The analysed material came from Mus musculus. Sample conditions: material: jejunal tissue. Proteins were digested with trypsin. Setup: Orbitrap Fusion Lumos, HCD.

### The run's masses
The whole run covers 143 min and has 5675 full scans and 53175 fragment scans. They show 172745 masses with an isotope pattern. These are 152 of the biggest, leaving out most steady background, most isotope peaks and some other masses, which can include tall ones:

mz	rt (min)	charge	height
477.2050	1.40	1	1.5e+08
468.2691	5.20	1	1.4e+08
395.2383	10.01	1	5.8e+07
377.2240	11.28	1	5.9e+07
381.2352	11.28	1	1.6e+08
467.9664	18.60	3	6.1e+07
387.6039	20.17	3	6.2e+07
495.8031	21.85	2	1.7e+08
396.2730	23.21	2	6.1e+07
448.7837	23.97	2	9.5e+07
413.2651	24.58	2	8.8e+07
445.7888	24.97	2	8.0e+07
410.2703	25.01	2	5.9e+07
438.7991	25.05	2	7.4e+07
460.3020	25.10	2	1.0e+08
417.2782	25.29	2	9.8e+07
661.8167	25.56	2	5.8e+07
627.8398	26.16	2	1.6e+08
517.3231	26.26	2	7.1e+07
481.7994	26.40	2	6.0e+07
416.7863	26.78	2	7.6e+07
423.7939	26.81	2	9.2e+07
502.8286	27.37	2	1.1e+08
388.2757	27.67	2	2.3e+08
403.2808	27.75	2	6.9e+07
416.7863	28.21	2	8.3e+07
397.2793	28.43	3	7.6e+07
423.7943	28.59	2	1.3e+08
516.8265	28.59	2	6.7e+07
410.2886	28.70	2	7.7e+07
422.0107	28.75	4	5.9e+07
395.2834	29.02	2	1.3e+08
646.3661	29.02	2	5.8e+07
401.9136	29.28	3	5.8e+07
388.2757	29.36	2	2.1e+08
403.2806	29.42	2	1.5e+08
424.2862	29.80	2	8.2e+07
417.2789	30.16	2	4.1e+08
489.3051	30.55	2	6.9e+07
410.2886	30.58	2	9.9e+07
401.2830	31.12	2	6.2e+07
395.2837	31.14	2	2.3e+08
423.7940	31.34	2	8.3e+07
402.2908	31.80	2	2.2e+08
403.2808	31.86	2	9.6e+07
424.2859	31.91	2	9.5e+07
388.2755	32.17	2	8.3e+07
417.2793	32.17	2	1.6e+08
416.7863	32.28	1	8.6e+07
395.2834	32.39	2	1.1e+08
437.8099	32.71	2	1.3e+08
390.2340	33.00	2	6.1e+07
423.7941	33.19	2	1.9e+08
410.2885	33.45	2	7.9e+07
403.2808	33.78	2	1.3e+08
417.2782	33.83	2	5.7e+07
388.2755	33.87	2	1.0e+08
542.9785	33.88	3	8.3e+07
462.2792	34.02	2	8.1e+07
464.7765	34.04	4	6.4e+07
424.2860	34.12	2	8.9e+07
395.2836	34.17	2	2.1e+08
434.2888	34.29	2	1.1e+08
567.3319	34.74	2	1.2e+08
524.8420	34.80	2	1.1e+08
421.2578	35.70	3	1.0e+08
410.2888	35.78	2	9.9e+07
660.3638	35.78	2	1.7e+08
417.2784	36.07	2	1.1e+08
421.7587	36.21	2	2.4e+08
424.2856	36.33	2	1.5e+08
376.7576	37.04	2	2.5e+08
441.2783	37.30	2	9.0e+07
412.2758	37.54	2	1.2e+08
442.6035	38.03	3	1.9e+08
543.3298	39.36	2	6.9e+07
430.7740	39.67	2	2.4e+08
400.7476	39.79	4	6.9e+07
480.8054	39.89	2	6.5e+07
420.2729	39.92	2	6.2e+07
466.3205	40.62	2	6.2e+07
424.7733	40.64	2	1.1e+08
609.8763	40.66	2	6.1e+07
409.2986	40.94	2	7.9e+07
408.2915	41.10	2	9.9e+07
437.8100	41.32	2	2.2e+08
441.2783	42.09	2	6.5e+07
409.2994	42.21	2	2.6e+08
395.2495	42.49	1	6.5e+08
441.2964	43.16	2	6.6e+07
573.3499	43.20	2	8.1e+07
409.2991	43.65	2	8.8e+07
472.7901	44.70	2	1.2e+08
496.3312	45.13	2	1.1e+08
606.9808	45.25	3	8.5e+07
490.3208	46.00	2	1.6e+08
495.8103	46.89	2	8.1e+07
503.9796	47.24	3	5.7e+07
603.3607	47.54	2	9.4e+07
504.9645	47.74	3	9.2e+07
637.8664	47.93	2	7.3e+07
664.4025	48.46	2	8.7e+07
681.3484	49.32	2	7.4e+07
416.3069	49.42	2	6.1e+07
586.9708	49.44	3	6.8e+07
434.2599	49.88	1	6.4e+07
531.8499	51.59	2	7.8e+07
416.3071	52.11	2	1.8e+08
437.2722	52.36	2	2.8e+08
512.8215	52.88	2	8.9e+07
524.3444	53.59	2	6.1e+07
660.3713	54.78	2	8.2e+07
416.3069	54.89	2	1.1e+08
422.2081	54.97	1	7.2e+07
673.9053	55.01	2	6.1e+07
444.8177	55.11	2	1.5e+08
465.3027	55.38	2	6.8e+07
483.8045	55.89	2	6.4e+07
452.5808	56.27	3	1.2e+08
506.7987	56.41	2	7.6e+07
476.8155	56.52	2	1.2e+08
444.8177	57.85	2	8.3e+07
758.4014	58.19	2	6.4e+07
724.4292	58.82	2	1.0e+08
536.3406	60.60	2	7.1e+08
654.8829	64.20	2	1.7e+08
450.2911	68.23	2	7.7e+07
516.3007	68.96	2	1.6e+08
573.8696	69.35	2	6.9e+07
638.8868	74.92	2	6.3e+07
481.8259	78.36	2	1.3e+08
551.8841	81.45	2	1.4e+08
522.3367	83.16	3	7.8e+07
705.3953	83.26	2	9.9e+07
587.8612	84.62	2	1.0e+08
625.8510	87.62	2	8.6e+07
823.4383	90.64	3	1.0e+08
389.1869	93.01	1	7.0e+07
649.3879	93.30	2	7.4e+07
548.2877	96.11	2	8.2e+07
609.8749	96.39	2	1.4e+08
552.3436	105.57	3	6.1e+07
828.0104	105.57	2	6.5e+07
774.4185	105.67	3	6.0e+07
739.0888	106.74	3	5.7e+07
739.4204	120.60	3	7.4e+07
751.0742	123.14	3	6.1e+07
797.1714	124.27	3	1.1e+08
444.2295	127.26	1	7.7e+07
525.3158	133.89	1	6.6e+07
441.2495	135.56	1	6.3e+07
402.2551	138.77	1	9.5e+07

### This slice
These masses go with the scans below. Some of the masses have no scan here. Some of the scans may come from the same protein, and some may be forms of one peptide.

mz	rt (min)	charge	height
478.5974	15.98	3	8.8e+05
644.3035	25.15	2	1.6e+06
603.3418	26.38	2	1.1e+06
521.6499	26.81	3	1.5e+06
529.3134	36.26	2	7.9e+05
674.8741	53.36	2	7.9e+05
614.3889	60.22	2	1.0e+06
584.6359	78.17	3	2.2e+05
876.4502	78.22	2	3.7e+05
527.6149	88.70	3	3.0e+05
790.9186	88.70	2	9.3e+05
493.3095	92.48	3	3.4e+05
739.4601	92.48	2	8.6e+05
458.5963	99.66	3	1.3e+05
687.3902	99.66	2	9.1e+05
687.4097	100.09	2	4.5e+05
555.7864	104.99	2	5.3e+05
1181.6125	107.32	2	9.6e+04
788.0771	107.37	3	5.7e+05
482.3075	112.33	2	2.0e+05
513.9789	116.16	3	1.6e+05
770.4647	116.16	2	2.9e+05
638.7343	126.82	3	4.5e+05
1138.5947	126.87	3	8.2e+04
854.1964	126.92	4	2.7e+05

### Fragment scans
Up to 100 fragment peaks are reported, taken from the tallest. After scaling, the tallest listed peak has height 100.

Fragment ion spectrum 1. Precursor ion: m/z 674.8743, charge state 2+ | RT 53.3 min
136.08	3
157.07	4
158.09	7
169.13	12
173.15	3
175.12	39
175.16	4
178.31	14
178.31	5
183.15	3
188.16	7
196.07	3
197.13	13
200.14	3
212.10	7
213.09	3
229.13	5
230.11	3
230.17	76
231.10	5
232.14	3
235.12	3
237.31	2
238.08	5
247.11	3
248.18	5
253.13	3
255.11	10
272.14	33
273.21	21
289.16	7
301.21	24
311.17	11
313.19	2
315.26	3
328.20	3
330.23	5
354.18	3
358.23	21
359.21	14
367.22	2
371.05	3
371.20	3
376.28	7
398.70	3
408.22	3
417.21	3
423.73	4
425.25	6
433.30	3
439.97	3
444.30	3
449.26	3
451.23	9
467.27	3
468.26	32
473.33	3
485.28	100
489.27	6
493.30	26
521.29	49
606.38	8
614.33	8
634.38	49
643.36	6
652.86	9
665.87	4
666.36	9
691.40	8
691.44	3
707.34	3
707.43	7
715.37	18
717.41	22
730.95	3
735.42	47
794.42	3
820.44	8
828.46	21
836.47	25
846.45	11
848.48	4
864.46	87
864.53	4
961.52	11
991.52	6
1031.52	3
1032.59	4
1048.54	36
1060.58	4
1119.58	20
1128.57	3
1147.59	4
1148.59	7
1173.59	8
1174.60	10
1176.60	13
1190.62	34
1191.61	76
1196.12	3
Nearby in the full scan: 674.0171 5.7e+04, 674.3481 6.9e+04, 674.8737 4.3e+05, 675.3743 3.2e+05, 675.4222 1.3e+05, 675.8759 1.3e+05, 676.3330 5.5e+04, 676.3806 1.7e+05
Candidate peptides:
* [TMT6plex]-AGYLTEPVNR [almost certain]
Fragment matches: 136.08 Y immonium | 158.09 y1-NH3 | 169.13 internal-PV-CO | 175.12 y1 | 197.13 internal-PV | 213.09 internal-TE-H2O | 230.17 tag ion | 231.10 internal-TE | 272.14 y2-NH3 | 273.21 a1 | 289.16 y2 | 301.21 b1 | 311.17 internal-PVN | 330.23 a2 | 358.23 b2 | 371.20 y3-NH3 | 467.27 y4-H2O | 468.26 y4-NH3 | 485.28 y4 | 493.30 a3 | 521.29 b3 | 606.38 a4 | 614.33 y5 | 634.38 b4 | 665.87 prec-H2O++ | 666.36 prec-NH3++ | 707.43 a5 | 715.37 y6 | 717.41 b5-H2O | 735.42 b5 | 828.46 y7 | 836.47 a6 | 846.45 b6-H2O | 864.46 b6 | 961.52 b7 | 991.52 y8 | 1031.52 y9-NH3 | 1032.59 a8 | 1048.54 y9 | 1060.58 b8

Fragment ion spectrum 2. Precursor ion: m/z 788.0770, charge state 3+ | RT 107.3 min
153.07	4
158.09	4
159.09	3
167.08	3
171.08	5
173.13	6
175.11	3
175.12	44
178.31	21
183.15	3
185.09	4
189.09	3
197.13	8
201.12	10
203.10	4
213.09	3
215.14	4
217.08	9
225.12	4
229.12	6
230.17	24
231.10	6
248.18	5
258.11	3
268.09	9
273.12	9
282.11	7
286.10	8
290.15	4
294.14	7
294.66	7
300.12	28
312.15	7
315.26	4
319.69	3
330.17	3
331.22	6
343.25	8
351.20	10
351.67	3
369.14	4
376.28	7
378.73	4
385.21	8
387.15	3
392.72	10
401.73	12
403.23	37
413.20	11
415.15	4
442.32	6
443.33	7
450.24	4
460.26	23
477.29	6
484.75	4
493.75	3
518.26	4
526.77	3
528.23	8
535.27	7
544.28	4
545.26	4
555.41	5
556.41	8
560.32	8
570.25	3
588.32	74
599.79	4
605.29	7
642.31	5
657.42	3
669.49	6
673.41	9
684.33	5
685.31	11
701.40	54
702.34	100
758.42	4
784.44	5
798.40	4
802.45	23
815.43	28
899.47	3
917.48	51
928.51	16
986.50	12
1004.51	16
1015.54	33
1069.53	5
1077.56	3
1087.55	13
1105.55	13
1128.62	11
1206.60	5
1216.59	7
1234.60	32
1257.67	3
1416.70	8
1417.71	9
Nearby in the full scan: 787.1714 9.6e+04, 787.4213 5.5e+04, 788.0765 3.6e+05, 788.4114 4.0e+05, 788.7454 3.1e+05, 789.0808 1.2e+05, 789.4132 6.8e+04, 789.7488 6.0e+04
Candidate peptides:
* [TMT6plex]-TEQLTDSTEISLLPSDIDR [almost certain]
Fragment matches: 158.09 y1-NH3 | 167.08 internal-PS-H2O | 171.08 internal-ST-H2O | 173.13 internal-IS-CO | 175.12 y1 | 185.09 internal-PS | 189.09 internal-ST | 197.13 internal-LT-H2O | 201.12 internal-IS | 203.10 internal-TE-CO | 213.09 internal-TE-H2O | 215.14 internal-LT | 217.08 internal-TD | 229.12 internal-DI | 230.17 tag ion | 231.10 internal-TE | 258.11 internal-EQ | 273.12 y2-NH3 | 282.11 internal-PSD-H2O | 290.15 y2 | 294.14 y5-H2O++ | 300.12 internal-PSD | 312.15 internal-LTD-H2O | 330.17 internal-LTD | 331.22 b1 | 351.67 y6++ | 403.23 y3 | 413.20 internal-LPSD | 460.26 b2 | 518.26 y4 | 528.23 internal-PSDID | 560.32 a3 | 588.32 b3 | 605.29 y5 | 673.41 a4 | 684.33 y6-H2O | 685.31 y6-NH3 | 701.40 b4 | 702.34 y6 | 784.44 b5-H2O | 798.40 y7-NH3 | 802.45 b5 | 815.43 y7 | 899.47 b6-H2O | 917.48 b6 | 928.51 y8 | 986.50 b7-H2O | 1004.51 b7 | 1015.54 y9 | 1077.56 a8 | 1087.55 b8-H2O | 1105.55 b8 | 1128.62 y10 | 1206.60 a9 | 1216.59 b9-H2O | 1234.60 b9 | 1257.67 y11 | 1416.70 b11-H2O | 1417.71 b11-H2O isotope

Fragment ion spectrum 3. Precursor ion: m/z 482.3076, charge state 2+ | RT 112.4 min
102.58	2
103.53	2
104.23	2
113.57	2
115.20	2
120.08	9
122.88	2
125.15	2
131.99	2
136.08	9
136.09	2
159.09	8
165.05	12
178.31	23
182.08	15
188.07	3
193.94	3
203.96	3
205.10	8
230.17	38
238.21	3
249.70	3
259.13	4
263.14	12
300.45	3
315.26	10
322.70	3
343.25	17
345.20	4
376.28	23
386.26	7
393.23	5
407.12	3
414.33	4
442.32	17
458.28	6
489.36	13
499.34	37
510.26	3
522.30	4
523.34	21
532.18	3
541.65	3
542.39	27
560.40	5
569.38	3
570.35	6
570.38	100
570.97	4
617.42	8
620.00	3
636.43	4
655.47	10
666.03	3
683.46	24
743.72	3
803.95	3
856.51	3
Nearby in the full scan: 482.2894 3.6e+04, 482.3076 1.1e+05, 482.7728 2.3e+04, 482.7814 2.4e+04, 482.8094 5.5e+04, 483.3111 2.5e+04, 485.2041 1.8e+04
Candidate peptides:
* [TMT6plex]-LVGAIVY [almost certain]
Fragment matches: 136.08 Y immonium | 182.08 y1 | 230.17 tag ion | 263.14 y2-H2O | 315.26 a1 | 343.25 b1 | 414.33 a2 | 442.32 b2 | 499.34 b3 | 542.39 a4 | 570.38 b4 | 655.47 a5 | 683.46 b5

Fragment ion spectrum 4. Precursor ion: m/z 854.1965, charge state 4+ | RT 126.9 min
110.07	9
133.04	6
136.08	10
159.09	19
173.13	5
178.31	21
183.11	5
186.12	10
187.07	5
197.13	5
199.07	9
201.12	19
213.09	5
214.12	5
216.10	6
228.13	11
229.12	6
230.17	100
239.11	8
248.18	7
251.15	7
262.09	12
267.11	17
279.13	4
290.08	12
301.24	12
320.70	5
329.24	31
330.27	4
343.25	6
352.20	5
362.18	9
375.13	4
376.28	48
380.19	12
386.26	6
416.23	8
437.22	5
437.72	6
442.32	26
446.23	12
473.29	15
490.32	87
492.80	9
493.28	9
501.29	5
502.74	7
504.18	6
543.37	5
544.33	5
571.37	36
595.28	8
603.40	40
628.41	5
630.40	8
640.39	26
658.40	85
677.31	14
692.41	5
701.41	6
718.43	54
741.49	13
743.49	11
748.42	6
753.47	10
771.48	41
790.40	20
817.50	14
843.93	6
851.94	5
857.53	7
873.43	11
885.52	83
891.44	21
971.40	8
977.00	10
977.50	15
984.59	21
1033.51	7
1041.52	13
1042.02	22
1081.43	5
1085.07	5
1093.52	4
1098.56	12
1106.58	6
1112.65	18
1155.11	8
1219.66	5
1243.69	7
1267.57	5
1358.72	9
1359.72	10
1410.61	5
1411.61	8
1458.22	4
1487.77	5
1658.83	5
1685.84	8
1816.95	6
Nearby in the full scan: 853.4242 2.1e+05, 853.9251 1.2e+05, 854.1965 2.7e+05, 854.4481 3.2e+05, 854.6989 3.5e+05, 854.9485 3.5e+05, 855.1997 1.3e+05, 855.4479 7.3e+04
Candidate peptides:
* [TMT6plex]-VLESINVQMDENTLHEILC[Carbamidomethyl]EVDLNK[TMT6plex] [almost certain]
Fragment matches: 110.07 H immonium | 133.04 C(cam) immonium | 173.13 internal-SI-CO | 183.11 internal-SI-H2O | 186.12 internal-NV-CO | 201.12 internal-SI | 214.12 internal-NV | 216.10 internal-NT | 228.13 internal-IN | 229.12 internal-EV | 230.17 tag ion | 239.11 internal-HE-CO | 251.15 internal-LH | 262.09 internal-C[Carbamidomethyl]E-CO | 267.11 internal-HE | 290.08 internal-C[Carbamidomethyl]E | 301.24 a1 | 329.24 b1 | 352.20 internal-TLH | 362.18 internal-LHE-H2O | 375.13 internal-QMD | 376.28 y1 | 380.19 internal-LHE | 442.32 b2 | 473.29 y2-NH3 | 490.32 y2 | 493.28 internal-LHEI | 504.18 internal-QMDE | 543.37 a3 | 571.37 b3 | 603.40 y3 | 630.40 a4 | 640.39 b4-H2O | 658.40 b4 | 701.41 y4-NH3 | 718.43 y4 | 743.49 a5 | 753.47 b5-H2O | 771.48 b5 | 817.50 y5 | 857.53 a6 | 885.52 b6 | 977.00 b15++ | 977.50 b15++ isotope | 984.59 b7 | 1041.52 b16++ | 1042.02 b16++ isotope | 1106.58 y7 | 1112.65 b8 | 1219.66 y8 | 1243.69 b9 | 1358.72 b10 | 1359.72 b10 isotope | 1487.77 b11

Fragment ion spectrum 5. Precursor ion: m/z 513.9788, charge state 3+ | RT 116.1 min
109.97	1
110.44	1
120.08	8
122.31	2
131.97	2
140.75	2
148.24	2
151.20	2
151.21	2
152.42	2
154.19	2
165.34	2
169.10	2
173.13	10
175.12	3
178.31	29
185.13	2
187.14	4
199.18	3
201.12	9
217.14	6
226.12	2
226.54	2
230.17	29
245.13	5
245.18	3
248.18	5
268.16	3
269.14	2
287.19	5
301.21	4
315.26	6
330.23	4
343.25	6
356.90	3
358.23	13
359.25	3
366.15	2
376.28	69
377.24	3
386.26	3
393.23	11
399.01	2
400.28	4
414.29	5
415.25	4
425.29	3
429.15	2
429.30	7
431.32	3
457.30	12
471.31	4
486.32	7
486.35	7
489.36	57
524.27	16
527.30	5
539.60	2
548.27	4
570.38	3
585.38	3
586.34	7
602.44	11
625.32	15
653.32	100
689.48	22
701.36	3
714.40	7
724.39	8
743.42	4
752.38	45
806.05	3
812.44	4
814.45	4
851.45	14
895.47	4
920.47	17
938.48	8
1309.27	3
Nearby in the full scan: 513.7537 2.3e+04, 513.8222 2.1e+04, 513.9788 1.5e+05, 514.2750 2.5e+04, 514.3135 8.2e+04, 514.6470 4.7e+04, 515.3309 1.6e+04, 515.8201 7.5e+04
Candidate peptides:
* [TMT6plex]-YMEVVSLLK[TMT6plex] [almost certain]
Fragment matches: 173.13 internal-SL-CO | 201.12 internal-SL | 230.17 tag ion | 245.18 y2++ | 359.25 y1-NH3 | 376.28 y1 | 386.26 y5-NH3++ | 393.23 b1 | 489.36 y2 | 524.27 b2 | 602.44 y3 | 625.32 a3 | 653.32 b3 | 689.48 y4 | 724.39 a4 | 752.38 b4 | 851.45 b5 | 920.47 b6-H2O | 938.48 b6

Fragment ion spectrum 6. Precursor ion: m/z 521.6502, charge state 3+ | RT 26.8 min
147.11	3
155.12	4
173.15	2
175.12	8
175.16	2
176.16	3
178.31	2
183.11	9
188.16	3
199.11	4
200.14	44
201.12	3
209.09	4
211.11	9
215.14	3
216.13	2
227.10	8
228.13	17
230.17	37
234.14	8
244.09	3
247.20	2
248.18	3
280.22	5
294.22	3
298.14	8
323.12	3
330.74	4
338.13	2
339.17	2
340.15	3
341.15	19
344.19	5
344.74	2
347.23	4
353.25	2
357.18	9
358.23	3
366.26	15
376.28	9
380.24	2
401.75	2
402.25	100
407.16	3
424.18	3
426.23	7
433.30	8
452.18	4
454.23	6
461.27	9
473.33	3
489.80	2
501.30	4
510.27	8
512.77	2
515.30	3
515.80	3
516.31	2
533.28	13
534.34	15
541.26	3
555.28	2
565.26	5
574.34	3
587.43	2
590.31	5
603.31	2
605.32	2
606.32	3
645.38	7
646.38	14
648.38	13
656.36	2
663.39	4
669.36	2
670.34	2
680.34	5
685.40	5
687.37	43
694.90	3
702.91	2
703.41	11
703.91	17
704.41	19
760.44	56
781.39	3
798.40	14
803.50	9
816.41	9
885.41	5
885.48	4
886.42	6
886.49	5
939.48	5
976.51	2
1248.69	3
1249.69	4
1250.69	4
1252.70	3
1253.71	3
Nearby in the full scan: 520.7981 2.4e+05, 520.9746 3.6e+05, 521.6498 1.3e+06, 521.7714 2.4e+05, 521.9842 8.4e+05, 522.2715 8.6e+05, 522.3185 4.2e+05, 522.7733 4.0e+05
Candidate peptides:
* [TMT6plex]-K[TMT6plex]TDPETGK[TMT6plex] [almost certain]
Fragment matches: 230.17 tag ion | 294.22 b1++ | 344.74 b2++ | 376.28 y1 | 402.25 b3++ | 433.30 y2 | 515.30 b5++ | 515.80 b5++ isotope | 534.34 y3 | 587.43 b1 | 645.38 y4-H2O | 663.39 y4 | 760.44 y5 | 803.50 b3 | 976.51 y7

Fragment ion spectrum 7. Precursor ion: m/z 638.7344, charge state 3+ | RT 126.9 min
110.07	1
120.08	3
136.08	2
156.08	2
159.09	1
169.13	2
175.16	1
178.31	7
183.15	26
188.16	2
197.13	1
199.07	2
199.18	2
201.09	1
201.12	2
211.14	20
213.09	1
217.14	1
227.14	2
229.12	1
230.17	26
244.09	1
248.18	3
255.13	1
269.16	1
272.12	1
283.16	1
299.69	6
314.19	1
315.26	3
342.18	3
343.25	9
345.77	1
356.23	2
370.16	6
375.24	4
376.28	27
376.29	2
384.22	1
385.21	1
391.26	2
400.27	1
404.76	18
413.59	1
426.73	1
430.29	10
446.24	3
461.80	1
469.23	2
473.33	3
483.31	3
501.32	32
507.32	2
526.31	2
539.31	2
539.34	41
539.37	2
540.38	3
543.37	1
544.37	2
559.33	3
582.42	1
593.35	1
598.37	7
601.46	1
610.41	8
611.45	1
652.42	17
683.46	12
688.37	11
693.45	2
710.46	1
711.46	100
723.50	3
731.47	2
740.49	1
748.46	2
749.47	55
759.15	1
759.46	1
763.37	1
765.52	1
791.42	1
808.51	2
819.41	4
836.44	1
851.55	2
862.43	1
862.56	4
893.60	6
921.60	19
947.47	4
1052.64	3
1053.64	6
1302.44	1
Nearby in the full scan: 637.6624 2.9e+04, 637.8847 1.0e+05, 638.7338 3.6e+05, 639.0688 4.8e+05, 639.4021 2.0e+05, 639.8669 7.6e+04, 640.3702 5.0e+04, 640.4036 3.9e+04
Candidate peptides:
* [TMT6plex]-LSAPLPIMLPLYK[TMT6plex] [almost certain]
Fragment matches: 136.08 Y immonium | 183.15 internal-PL-CO | 211.14 internal-PL | 230.17 tag ion | 315.26 a1 | 342.18 internal-PIM | 343.25 b1 | 375.24 y4++ | 376.28 y1 | 430.29 b2 | 473.33 a3 | 483.31 b3-H2O | 501.32 b3 | 539.34 y2 | 598.37 b4 | 652.42 y3 | 683.46 a5 | 693.45 b5-H2O | 711.46 b5 | 731.47 y4-H2O | 749.47 y4 | 808.51 b6 | 862.56 y5 | 893.60 a7 | 921.60 b7 | 1052.64 b8

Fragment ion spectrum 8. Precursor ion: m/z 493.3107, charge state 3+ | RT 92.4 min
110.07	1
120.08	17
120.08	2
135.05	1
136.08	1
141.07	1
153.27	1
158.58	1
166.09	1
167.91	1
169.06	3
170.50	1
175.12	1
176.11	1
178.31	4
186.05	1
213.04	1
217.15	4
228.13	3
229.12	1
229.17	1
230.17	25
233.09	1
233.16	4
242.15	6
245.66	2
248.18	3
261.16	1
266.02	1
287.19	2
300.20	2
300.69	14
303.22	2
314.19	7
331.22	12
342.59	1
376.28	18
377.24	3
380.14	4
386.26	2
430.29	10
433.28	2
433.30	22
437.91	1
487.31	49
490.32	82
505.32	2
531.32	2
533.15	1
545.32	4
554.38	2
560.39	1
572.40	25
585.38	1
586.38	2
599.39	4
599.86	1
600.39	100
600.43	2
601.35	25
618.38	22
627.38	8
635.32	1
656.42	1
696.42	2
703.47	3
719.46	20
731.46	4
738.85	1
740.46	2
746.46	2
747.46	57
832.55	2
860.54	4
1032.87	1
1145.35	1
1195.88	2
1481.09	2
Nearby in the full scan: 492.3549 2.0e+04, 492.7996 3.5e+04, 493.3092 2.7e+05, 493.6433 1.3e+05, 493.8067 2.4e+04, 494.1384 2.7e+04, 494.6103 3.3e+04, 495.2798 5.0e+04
Candidate peptides:
* [TMT6plex]-TVGLFLQGGK[TMT6plex] [almost certain]
Fragment matches: 120.08 F immonium | 217.15 y2++ | 230.17 tag ion | 233.16 internal-LF-CO | 242.15 internal-LQ | 245.66 y3++ | 261.16 internal-LF | 303.22 a1 | 331.22 b1 | 376.28 y1 | 430.29 b2 | 433.30 y2 | 487.31 b3 | 490.32 y3 | 572.40 a4 | 600.39 b4 | 601.35 y4-NH3 | 618.38 y4 | 719.46 a5 | 731.46 y5 | 747.46 b5 | 832.55 a6 | 860.54 b6

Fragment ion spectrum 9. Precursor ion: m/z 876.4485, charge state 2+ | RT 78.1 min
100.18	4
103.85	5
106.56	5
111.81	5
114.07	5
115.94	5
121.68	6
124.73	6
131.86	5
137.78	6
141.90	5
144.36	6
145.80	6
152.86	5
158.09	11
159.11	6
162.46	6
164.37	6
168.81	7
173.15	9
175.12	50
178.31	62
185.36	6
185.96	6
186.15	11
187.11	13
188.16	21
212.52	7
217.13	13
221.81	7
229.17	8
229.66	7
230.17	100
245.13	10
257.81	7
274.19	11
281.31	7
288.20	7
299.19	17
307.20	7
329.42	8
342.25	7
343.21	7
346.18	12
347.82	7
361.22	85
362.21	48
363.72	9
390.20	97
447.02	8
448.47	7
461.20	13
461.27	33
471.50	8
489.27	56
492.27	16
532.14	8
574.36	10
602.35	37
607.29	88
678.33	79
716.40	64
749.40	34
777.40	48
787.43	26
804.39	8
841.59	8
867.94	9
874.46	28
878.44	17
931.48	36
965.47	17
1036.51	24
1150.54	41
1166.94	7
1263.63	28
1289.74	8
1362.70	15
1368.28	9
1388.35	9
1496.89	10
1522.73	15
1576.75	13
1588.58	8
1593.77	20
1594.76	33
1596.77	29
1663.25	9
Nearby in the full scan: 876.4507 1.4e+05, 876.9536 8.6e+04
Candidate peptides:
* [TMT6plex]-C[Carbamidomethyl]VINASGPFTDSVR [almost certain]
Fragment matches: 158.09 y1-NH3 | 159.11 internal-SV-CO | 175.12 y1 | 187.11 internal-SV | 217.13 internal-PF-CO | 230.17 tag ion | 245.13 internal-PF | 274.19 y2 | 343.21 y3-H2O | 346.18 internal-PFT | 361.22 y3 | 362.21 a1 | 390.20 b1 | 461.20 internal-PFTD | 461.27 a2 | 489.27 b2 | 574.36 a3 | 602.35 b3 | 716.40 b4 | 787.43 b5 | 804.39 y7-NH3 | 867.94 prec-NH3++ | 874.46 b6 | 878.44 y8 | 931.48 b7 | 965.47 y9 | 1036.51 y10 | 1150.54 y11 | 1263.63 y12 | 1362.70 y13

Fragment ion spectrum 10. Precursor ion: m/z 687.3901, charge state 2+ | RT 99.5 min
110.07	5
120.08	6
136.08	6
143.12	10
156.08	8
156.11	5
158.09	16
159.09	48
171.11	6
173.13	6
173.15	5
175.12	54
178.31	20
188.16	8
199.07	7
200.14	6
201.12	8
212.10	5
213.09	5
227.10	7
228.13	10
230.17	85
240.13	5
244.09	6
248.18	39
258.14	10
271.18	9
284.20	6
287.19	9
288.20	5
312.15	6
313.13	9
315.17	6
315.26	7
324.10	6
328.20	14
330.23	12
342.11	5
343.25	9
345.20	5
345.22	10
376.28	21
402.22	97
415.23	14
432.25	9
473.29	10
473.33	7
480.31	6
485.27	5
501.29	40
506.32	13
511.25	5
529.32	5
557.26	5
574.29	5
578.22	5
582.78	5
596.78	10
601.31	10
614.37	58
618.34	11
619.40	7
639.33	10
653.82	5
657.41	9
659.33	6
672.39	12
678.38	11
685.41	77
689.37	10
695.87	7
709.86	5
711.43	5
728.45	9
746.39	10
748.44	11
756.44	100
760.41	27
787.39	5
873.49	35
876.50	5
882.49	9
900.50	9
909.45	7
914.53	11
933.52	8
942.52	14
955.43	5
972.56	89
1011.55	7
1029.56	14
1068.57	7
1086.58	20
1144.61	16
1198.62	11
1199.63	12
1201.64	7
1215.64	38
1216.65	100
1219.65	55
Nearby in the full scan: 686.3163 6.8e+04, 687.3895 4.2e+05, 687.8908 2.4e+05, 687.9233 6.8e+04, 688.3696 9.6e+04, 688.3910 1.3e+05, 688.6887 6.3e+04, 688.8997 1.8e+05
Candidate peptides:
* [TMT6plex]-GDVLAAWSGIR [almost certain]
Fragment matches: 143.12 internal-GI-CO | 158.09 y1-NH3 | 159.09 W immonium | 171.11 internal-GI | 175.12 y1 | 230.17 tag ion | 240.13 internal-SGI-H2O | 258.14 internal-SGI | 271.18 y2-NH3 | 284.20 internal-VLA | 287.19 b1 | 288.20 y2 | 328.20 y3-NH3 | 345.22 y3 | 402.22 b2 | 415.23 y4-NH3 | 432.25 y4 | 473.29 a3 | 501.29 b3 | 601.31 y5-NH3 | 614.37 b4 | 618.34 y5 | 657.41 a5 | 678.38 prec-H2O++ | 685.41 b5 | 689.37 y6 | 728.45 a6 | 756.44 b6 | 760.41 y7 | 873.49 y8 | 914.53 a7 | 942.52 b7 | 972.56 y9 | 1011.55 b8-H2O | 1029.56 b8 | 1068.57 b9-H2O | 1086.58 b9

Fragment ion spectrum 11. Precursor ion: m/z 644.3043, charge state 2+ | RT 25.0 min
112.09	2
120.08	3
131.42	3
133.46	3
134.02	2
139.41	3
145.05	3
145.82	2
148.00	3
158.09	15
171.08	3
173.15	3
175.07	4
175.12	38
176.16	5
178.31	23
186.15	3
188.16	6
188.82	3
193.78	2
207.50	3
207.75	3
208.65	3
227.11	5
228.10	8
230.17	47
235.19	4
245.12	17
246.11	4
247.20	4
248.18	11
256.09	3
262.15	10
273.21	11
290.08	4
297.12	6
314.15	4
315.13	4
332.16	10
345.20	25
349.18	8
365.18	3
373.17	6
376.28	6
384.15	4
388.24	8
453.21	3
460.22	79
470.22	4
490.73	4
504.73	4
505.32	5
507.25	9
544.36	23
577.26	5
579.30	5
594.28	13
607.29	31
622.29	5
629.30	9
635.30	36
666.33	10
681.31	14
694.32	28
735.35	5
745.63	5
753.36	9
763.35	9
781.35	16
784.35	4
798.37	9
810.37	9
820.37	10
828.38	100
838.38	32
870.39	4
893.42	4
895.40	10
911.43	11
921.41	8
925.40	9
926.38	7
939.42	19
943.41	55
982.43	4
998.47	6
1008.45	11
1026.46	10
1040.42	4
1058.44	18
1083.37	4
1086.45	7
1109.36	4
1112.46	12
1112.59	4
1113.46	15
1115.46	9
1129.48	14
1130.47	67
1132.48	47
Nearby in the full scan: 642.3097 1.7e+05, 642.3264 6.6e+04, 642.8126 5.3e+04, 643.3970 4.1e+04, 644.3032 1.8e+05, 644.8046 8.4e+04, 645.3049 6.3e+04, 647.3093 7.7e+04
Candidate peptides:
* [TMT6plex]-DDFSSGTSSR [almost certain]
Fragment matches: 112.09 R-NH3 immonium | 120.08 F immonium | 158.09 y1-NH3 | 175.07 internal-SS | 175.12 y1 | 228.10 internal-SGT-H2O | 230.17 tag ion | 245.12 y2-NH3 | 246.11 internal-SGT | 262.15 y2 | 332.16 y3-NH3 | 345.20 b1 | 349.18 y3 | 460.22 b2 | 507.25 y5 | 577.26 y6-NH3 | 579.30 a3 | 594.28 y6 | 607.29 b3 | 635.30 prec-H2O++ | 666.33 a4 | 681.31 y7 | 694.32 b4 | 753.36 a5 | 763.35 b5-H2O | 781.35 b5 | 810.37 y8-H2O | 820.37 b6-H2O | 828.38 y8 | 838.38 b6 | 911.43 a7 | 921.41 b7-H2O | 925.40 y9-H2O | 926.38 y9-NH3 | 939.42 b7 | 943.41 y9 | 998.47 a8 | 1008.45 b8-H2O | 1026.46 b8

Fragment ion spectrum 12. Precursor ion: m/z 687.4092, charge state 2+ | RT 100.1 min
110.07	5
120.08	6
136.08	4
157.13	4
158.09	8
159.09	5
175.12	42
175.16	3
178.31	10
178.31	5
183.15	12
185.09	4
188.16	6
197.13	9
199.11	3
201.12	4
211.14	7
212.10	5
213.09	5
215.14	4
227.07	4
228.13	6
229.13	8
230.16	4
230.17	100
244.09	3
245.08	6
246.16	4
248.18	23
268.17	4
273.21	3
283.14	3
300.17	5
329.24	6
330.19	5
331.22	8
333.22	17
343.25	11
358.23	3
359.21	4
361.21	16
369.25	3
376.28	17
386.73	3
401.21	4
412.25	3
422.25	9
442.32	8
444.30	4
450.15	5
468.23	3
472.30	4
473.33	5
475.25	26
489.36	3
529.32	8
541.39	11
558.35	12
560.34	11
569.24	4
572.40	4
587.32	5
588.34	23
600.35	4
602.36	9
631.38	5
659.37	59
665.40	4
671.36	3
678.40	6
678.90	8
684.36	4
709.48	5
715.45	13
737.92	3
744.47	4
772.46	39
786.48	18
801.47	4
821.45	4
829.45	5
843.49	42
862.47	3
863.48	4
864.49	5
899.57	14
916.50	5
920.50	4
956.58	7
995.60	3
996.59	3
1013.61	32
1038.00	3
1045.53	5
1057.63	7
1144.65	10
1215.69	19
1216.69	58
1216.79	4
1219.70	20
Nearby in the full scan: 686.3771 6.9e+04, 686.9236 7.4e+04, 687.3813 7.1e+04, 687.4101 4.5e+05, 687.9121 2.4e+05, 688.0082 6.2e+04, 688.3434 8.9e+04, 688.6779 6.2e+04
Candidate peptides:
* [TMT6plex]-MNLAIALTAAR [almost certain]
Fragment matches: 158.09 y1-NH3 | 175.12 y1 | 197.13 internal-LT-H2O | 215.14 internal-LT | 228.13 internal-NL | 229.13 y2-NH3 | 230.17 tag ion | 246.16 y2 | 300.17 y3-NH3 | 333.22 a1 | 358.23 y7++ | 361.21 b1 | 369.25 internal-LAIA | 401.21 y4-NH3 | 412.25 internal-NLAI | 475.25 b2 | 560.34 a3 | 588.34 b3 | 602.36 y6 | 631.38 a4 | 659.37 b4 | 678.40 prec-H2O++ | 678.90 prec-NH3++ | 715.45 y7 | 744.47 a5 | 772.46 b5 | 786.48 y8 | 843.49 b6 | 899.57 y9 | 956.58 b7 | 995.60 y10-H2O | 996.59 y10-H2O isotope | 1013.61 y10 | 1057.63 b8

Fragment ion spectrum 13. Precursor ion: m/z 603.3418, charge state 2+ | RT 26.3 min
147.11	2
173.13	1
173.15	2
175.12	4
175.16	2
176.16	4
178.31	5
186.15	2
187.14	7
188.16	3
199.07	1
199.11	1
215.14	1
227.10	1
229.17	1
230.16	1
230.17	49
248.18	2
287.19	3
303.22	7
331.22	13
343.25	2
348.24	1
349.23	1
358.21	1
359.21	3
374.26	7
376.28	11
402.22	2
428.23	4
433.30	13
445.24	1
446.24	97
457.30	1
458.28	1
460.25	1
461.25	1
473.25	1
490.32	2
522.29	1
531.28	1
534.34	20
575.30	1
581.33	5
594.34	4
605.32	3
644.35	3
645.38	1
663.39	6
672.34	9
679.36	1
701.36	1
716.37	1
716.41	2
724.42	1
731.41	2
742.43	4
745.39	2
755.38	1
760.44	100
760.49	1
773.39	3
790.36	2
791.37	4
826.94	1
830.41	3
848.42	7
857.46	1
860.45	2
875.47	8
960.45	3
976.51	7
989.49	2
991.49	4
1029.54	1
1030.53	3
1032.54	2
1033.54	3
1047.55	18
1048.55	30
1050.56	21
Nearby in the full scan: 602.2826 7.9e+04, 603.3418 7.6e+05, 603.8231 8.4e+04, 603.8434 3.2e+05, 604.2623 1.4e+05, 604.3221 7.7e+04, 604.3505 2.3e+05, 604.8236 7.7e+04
Against scan 6, the neutral mass is about 357.26 Da lighter. The peaks in common include that scan's y1, y2, y3, y4 and y5. Moved by the same mass: scan 6's b3 to 446.24 (b2 here).
Candidate peptides:
* [TMT6plex]-TDPETGK[TMT6plex] [almost certain]
Fragment matches: 199.11 internal-PE-CO | 227.10 internal-PE | 230.17 tag ion | 303.22 a1 | 331.22 b1 | 376.28 y1 | 428.23 b2-H2O | 433.30 y2 | 446.24 b2 | 534.34 y3 | 594.34 prec-H2O++ | 644.35 a4 | 645.38 y4-H2O | 663.39 y4 | 672.34 b4 | 742.43 y5-H2O | 745.39 a5 | 755.38 b5-H2O | 760.44 y5 | 773.39 b5 | 830.41 b6 | 857.46 y6-H2O | 875.47 y6

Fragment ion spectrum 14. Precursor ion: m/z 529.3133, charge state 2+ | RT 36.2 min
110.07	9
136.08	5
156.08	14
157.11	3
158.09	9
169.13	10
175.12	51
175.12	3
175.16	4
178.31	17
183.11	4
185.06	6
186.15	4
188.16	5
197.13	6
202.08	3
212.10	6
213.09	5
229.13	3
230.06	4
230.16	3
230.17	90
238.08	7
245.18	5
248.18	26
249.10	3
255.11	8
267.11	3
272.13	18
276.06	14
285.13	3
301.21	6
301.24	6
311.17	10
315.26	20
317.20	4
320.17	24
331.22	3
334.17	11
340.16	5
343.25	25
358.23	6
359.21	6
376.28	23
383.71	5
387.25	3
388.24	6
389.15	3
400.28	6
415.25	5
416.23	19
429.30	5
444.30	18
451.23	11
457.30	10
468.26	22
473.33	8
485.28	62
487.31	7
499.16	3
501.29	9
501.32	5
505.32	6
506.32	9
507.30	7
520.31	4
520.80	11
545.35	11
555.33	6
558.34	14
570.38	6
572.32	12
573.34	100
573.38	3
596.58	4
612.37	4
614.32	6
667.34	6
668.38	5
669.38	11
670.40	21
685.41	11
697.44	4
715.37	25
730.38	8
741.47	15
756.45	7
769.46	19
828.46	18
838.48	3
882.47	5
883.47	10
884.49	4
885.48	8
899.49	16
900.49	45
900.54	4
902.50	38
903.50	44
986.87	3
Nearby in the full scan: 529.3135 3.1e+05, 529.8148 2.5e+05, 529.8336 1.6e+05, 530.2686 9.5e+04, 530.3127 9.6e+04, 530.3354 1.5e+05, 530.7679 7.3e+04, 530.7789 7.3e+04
Compared with scan 1, the neutral mass is about 291.12 Da lighter. Shared peaks include scan 1's y1, y4, y5 and y6. Moved by the same mass: scan 1's b4 to 343.25 (b1 here), b5 to 444.30 (b2 here), b6 to 573.34 (b3 here), b7 to 670.40 (b4 here), b8 to 769.46 (b5 here).
Candidate peptides:
* [TMT6plex]-LTEPVNR [almost certain]
Fragment matches: 157.11 y1-H2O | 158.09 y1-NH3 | 175.12 y1 | 230.17 tag ion | 272.13 y2-NH3 | 311.17 internal-PVN | 315.26 a1 | 343.25 b1 | 444.30 b2 | 468.26 y4-NH3 | 485.28 y4 | 520.31 prec-H2O++ | 520.80 prec-NH3++ | 545.35 a3 | 555.33 b3-H2O | 573.34 b3 | 614.32 y5 | 670.40 b4 | 715.37 y6 | 741.47 a5 | 769.46 b5

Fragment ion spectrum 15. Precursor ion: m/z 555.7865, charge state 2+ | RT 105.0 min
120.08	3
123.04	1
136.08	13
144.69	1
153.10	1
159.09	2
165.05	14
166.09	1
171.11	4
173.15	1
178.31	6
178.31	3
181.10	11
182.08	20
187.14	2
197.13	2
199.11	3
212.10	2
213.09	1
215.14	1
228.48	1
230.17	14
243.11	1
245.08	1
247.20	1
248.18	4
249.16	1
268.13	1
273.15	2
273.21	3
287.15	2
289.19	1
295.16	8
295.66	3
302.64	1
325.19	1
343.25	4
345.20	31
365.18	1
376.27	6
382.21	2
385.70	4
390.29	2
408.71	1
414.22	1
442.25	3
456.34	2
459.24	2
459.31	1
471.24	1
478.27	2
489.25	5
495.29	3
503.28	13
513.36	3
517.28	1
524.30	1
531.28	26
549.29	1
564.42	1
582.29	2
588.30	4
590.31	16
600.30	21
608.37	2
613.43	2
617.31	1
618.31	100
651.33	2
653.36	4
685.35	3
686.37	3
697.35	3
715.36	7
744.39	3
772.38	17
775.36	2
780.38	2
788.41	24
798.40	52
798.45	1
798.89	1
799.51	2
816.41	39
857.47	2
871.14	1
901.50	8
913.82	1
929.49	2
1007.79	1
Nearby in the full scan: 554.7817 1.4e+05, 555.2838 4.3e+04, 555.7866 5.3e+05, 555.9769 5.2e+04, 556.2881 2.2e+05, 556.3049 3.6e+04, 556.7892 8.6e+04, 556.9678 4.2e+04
Candidate peptides:
* [TMT6plex]-DWSPTLY [almost certain]
Fragment matches: 136.08 Y immonium | 159.09 W immonium | 171.11 internal-PT-CO | 181.10 internal-PT-H2O | 182.08 y1 | 187.14 internal-TL-CO | 197.13 internal-TL-H2O | 199.11 internal-PT | 215.14 internal-TL | 230.17 tag ion | 295.16 y2 | 345.20 b1 | 503.28 a2 | 531.28 b2 | 590.31 a3 | 600.30 b3-H2O | 618.31 b3 | 697.35 b4-H2O | 715.36 b4 | 788.41 a5 | 798.40 b5-H2O | 816.41 b5 | 901.50 a6 | 929.49 b6

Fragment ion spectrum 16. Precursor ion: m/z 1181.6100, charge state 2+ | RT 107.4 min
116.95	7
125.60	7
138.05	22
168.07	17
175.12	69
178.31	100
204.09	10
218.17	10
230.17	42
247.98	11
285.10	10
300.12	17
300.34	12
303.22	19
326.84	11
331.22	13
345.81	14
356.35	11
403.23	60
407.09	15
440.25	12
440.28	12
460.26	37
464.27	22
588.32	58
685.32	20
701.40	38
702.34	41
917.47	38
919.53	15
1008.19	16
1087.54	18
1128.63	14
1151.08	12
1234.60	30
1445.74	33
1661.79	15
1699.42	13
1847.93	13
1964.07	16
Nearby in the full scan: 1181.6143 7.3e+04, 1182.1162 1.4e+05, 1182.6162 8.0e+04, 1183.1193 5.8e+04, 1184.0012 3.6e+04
The same neutral mass as scan 2, in a different charge state and at about the same time. Shared peaks include that scan's b3, b4, b6, b9, y1, y3, y6 and y10.
Candidate peptides:
* [TMT6plex]-TEQLTDSTEISLLPSDIDR [almost certain]
Fragment matches: 175.12 y1 | 230.17 tag ion | 300.12 internal-PSD | 303.22 a1 | 331.22 b1 | 403.23 y3 | 460.26 b2 | 588.32 b3 | 685.32 y6-NH3 | 701.40 b4 | 702.34 y6 | 917.47 b6 | 1087.54 b8-H2O | 1128.63 y10 | 1234.60 b9 | 1445.74 y13

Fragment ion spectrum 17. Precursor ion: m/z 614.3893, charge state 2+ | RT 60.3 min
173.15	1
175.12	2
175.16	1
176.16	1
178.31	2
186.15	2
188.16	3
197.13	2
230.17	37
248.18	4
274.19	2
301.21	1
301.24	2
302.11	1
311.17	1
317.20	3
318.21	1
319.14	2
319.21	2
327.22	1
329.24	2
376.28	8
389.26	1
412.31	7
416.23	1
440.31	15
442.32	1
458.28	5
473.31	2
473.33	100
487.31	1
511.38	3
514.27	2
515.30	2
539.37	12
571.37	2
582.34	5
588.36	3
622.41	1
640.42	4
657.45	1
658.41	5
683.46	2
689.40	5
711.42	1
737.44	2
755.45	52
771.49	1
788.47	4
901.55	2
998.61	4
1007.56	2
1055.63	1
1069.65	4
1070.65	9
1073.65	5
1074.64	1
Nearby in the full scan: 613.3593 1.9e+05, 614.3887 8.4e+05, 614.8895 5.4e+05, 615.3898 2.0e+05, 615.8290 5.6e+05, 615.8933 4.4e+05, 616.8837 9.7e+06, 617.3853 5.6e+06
Candidate peptides:
* [TMT6plex]-PLVTDPK[TMT6plex] [almost certain]
Fragment matches: 230.17 tag ion | 327.22 b1 | 376.28 y1 | 412.31 a2 | 440.31 b2 | 473.33 y2 | 511.38 a3 | 539.37 b3 | 588.36 y3 | 622.41 b4-H2O | 640.42 b4 | 689.40 y4 | 737.44 b5-H2O | 755.45 b5 | 788.47 y5 | 901.55 y6

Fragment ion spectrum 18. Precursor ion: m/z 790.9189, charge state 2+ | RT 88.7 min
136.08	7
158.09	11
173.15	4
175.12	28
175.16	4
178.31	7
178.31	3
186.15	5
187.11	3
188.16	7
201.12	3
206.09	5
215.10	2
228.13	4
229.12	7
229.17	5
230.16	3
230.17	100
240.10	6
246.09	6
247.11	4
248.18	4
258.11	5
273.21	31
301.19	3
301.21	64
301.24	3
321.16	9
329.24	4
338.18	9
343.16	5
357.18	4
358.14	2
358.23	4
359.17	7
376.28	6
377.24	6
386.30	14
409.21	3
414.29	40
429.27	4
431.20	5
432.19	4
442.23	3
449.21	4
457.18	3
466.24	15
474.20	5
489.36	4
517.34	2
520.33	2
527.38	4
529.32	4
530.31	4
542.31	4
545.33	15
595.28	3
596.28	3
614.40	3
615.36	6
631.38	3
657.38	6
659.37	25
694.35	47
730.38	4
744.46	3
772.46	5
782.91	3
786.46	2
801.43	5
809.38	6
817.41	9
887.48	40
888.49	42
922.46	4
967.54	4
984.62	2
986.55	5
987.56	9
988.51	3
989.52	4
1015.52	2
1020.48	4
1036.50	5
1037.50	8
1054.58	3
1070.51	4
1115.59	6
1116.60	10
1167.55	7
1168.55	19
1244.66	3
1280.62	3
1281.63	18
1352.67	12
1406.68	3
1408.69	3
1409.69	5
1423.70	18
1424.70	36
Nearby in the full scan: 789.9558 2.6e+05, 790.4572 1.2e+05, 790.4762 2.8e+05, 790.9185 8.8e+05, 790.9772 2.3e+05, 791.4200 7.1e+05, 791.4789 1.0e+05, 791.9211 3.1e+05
Candidate peptides:
* [TMT6plex]-AIMNLDVEQYR [almost certain]
Fragment matches: 136.08 Y immonium | 158.09 y1-NH3 | 175.12 y1 | 187.11 internal-DV-CO | 201.12 internal-LD-CO | 215.10 internal-DV | 228.13 internal-NL | 229.12 internal-LD | 230.17 tag ion | 240.10 internal-EQ-H2O | 246.09 internal-MN | 258.11 internal-EQ | 273.21 a1 | 301.21 b1 | 321.16 y2-NH3 | 338.18 y2 | 343.16 internal-NLD | 357.18 internal-VEQ | 359.17 internal-IMN | 386.30 a2 | 414.29 b2 | 442.23 internal-NLDV | 449.21 y3-NH3 | 466.24 y3 | 474.20 internal-MNLD | 517.34 a3 | 545.33 b3 | 595.28 y4 | 631.38 a4 | 659.37 b4 | 694.35 y5 | 744.46 a5 | 772.46 b5 | 809.38 y6 | 887.48 b6 | 888.49 b6 isotope | 922.46 y7 | 986.55 b7 | 1036.50 y8 | 1115.59 b8 | 1167.55 y9 | 1280.62 y10

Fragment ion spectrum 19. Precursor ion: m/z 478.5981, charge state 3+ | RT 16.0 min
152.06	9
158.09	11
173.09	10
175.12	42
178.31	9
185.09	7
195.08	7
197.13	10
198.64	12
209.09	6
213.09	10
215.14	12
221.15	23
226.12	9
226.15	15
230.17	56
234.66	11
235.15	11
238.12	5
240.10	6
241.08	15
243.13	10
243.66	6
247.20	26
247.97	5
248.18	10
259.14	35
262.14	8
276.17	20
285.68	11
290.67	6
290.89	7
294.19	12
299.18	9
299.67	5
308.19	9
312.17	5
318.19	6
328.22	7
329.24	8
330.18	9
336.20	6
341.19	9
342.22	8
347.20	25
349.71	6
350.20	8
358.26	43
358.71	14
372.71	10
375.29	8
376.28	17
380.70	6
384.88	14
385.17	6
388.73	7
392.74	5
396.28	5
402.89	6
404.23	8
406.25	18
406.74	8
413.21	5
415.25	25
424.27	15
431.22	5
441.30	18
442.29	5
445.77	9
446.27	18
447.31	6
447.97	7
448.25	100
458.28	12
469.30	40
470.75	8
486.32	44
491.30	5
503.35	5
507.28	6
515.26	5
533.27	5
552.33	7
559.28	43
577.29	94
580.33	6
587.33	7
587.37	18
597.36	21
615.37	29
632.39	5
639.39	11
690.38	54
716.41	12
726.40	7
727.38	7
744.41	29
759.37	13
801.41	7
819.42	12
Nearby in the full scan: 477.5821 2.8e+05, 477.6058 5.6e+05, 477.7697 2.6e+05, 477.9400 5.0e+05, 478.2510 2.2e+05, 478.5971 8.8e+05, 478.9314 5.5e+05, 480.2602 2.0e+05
Candidate peptides:
* [TMT6plex]-KQEELETATR [about even]
* K[TMT6plex]QEELETATR [about even]
The doubt is over which residue is modified.
Fragment matches (top candidate): 158.09 y1-NH3 | 173.09 internal-TA | 175.12 y1 | 215.14 internal-EL-CO | 230.17 tag ion | 234.66 b2-H2O++ | 235.15 b2-NH3++ | 243.13 internal-EL | 243.66 b2++ | 259.14 y2-NH3 | 276.17 y2 | 299.18 b3-H2O++ | 299.67 b3-NH3++ | 308.19 b3++ | 330.18 y3-NH3 | 347.20 y3 | 358.26 b1 | 372.71 b4++ | 431.22 y4-NH3 | 448.25 y4 | 469.30 b2-NH3 | 486.32 b2 | 559.28 y5-H2O | 577.29 y5 | 587.37 a3 | 597.36 b3-H2O | 615.37 b3 | 690.38 y6 | 716.41 a4 | 726.40 b4-H2O | 727.38 b4-NH3 | 744.41 b4 | 801.41 y7-H2O | 819.42 y7

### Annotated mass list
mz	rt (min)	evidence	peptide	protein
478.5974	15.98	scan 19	[TMT6plex]-KQEELETATR (site uncertain)	Gpd2
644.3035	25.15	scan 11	[TMT6plex]-DDFSSGTSSR	Gpd2
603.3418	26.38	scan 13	[TMT6plex]-TDPETGK[TMT6plex]	Gpd2
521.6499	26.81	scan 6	[TMT6plex]-K[TMT6plex]TDPETGK[TMT6plex]	Gpd2
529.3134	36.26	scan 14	[TMT6plex]-LTEPVNR	Gpd2
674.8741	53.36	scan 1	[TMT6plex]-AGYLTEPVNR	Gpd2
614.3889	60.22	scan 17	[TMT6plex]-PLVTDPK[TMT6plex]	Gpd2
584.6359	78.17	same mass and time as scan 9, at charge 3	[TMT6plex]-C[Carbamidomethyl]VINASGPFTDSVR	Gpd2
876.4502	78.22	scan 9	[TMT6plex]-C[Carbamidomethyl]VINASGPFTDSVR	Gpd2
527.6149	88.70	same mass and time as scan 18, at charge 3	[TMT6plex]-AIMNLDVEQYR	Gpd2
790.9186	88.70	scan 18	[TMT6plex]-AIMNLDVEQYR	Gpd2
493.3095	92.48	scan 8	[TMT6plex]-TVGLFLQGGK[TMT6plex]	Gpd2
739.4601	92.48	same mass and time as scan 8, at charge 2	[TMT6plex]-TVGLFLQGGK[TMT6plex]	Gpd2
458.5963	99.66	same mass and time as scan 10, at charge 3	[TMT6plex]-GDVLAAWSGIR	Gpd2
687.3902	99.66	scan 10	[TMT6plex]-GDVLAAWSGIR	Gpd2
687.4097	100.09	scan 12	[TMT6plex]-MNLAIALTAAR	Gpd2
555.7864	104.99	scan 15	[TMT6plex]-DWSPTLY	Gpd2
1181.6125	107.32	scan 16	[TMT6plex]-TEQLTDSTEISLLPSDIDR	Gpd2
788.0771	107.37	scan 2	[TMT6plex]-TEQLTDSTEISLLPSDIDR	Gpd2
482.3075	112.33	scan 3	[TMT6plex]-LVGAIVY	Gpd2
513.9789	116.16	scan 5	[TMT6plex]-YMEVVSLLK[TMT6plex]	Gpd2
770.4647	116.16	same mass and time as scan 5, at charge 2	[TMT6plex]-YMEVVSLLK[TMT6plex]	Gpd2
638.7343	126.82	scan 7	[TMT6plex]-LSAPLPIMLPLYK[TMT6plex]	Gpd2
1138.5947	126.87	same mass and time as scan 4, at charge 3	[TMT6plex]-VLESINVQMDENTLHEILC[Carbamidomethyl]EVDLNK[TMT6plex]	Gpd2
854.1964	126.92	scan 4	[TMT6plex]-VLESINVQMDENTLHEILC[Carbamidomethyl]EVDLNK[TMT6plex]	Gpd2

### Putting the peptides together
- Scans 1, 2, 3, 4, 5, 6, 7, 8, 9, 10, 11, 12, 13, 14, 15, 16, 17, 18 and 19: 18 peptides of Glycerol-3-phosphate dehydrogenase, mitochondrial (Gpd2, Q64521). These scans cover residues 43-52, 101-110, 125-135, 154-166, 212-218, 228-238, 246-262, 285-298, 392-409, 464-480, 588-597, 609-627 and 651-675 of its 727 residues.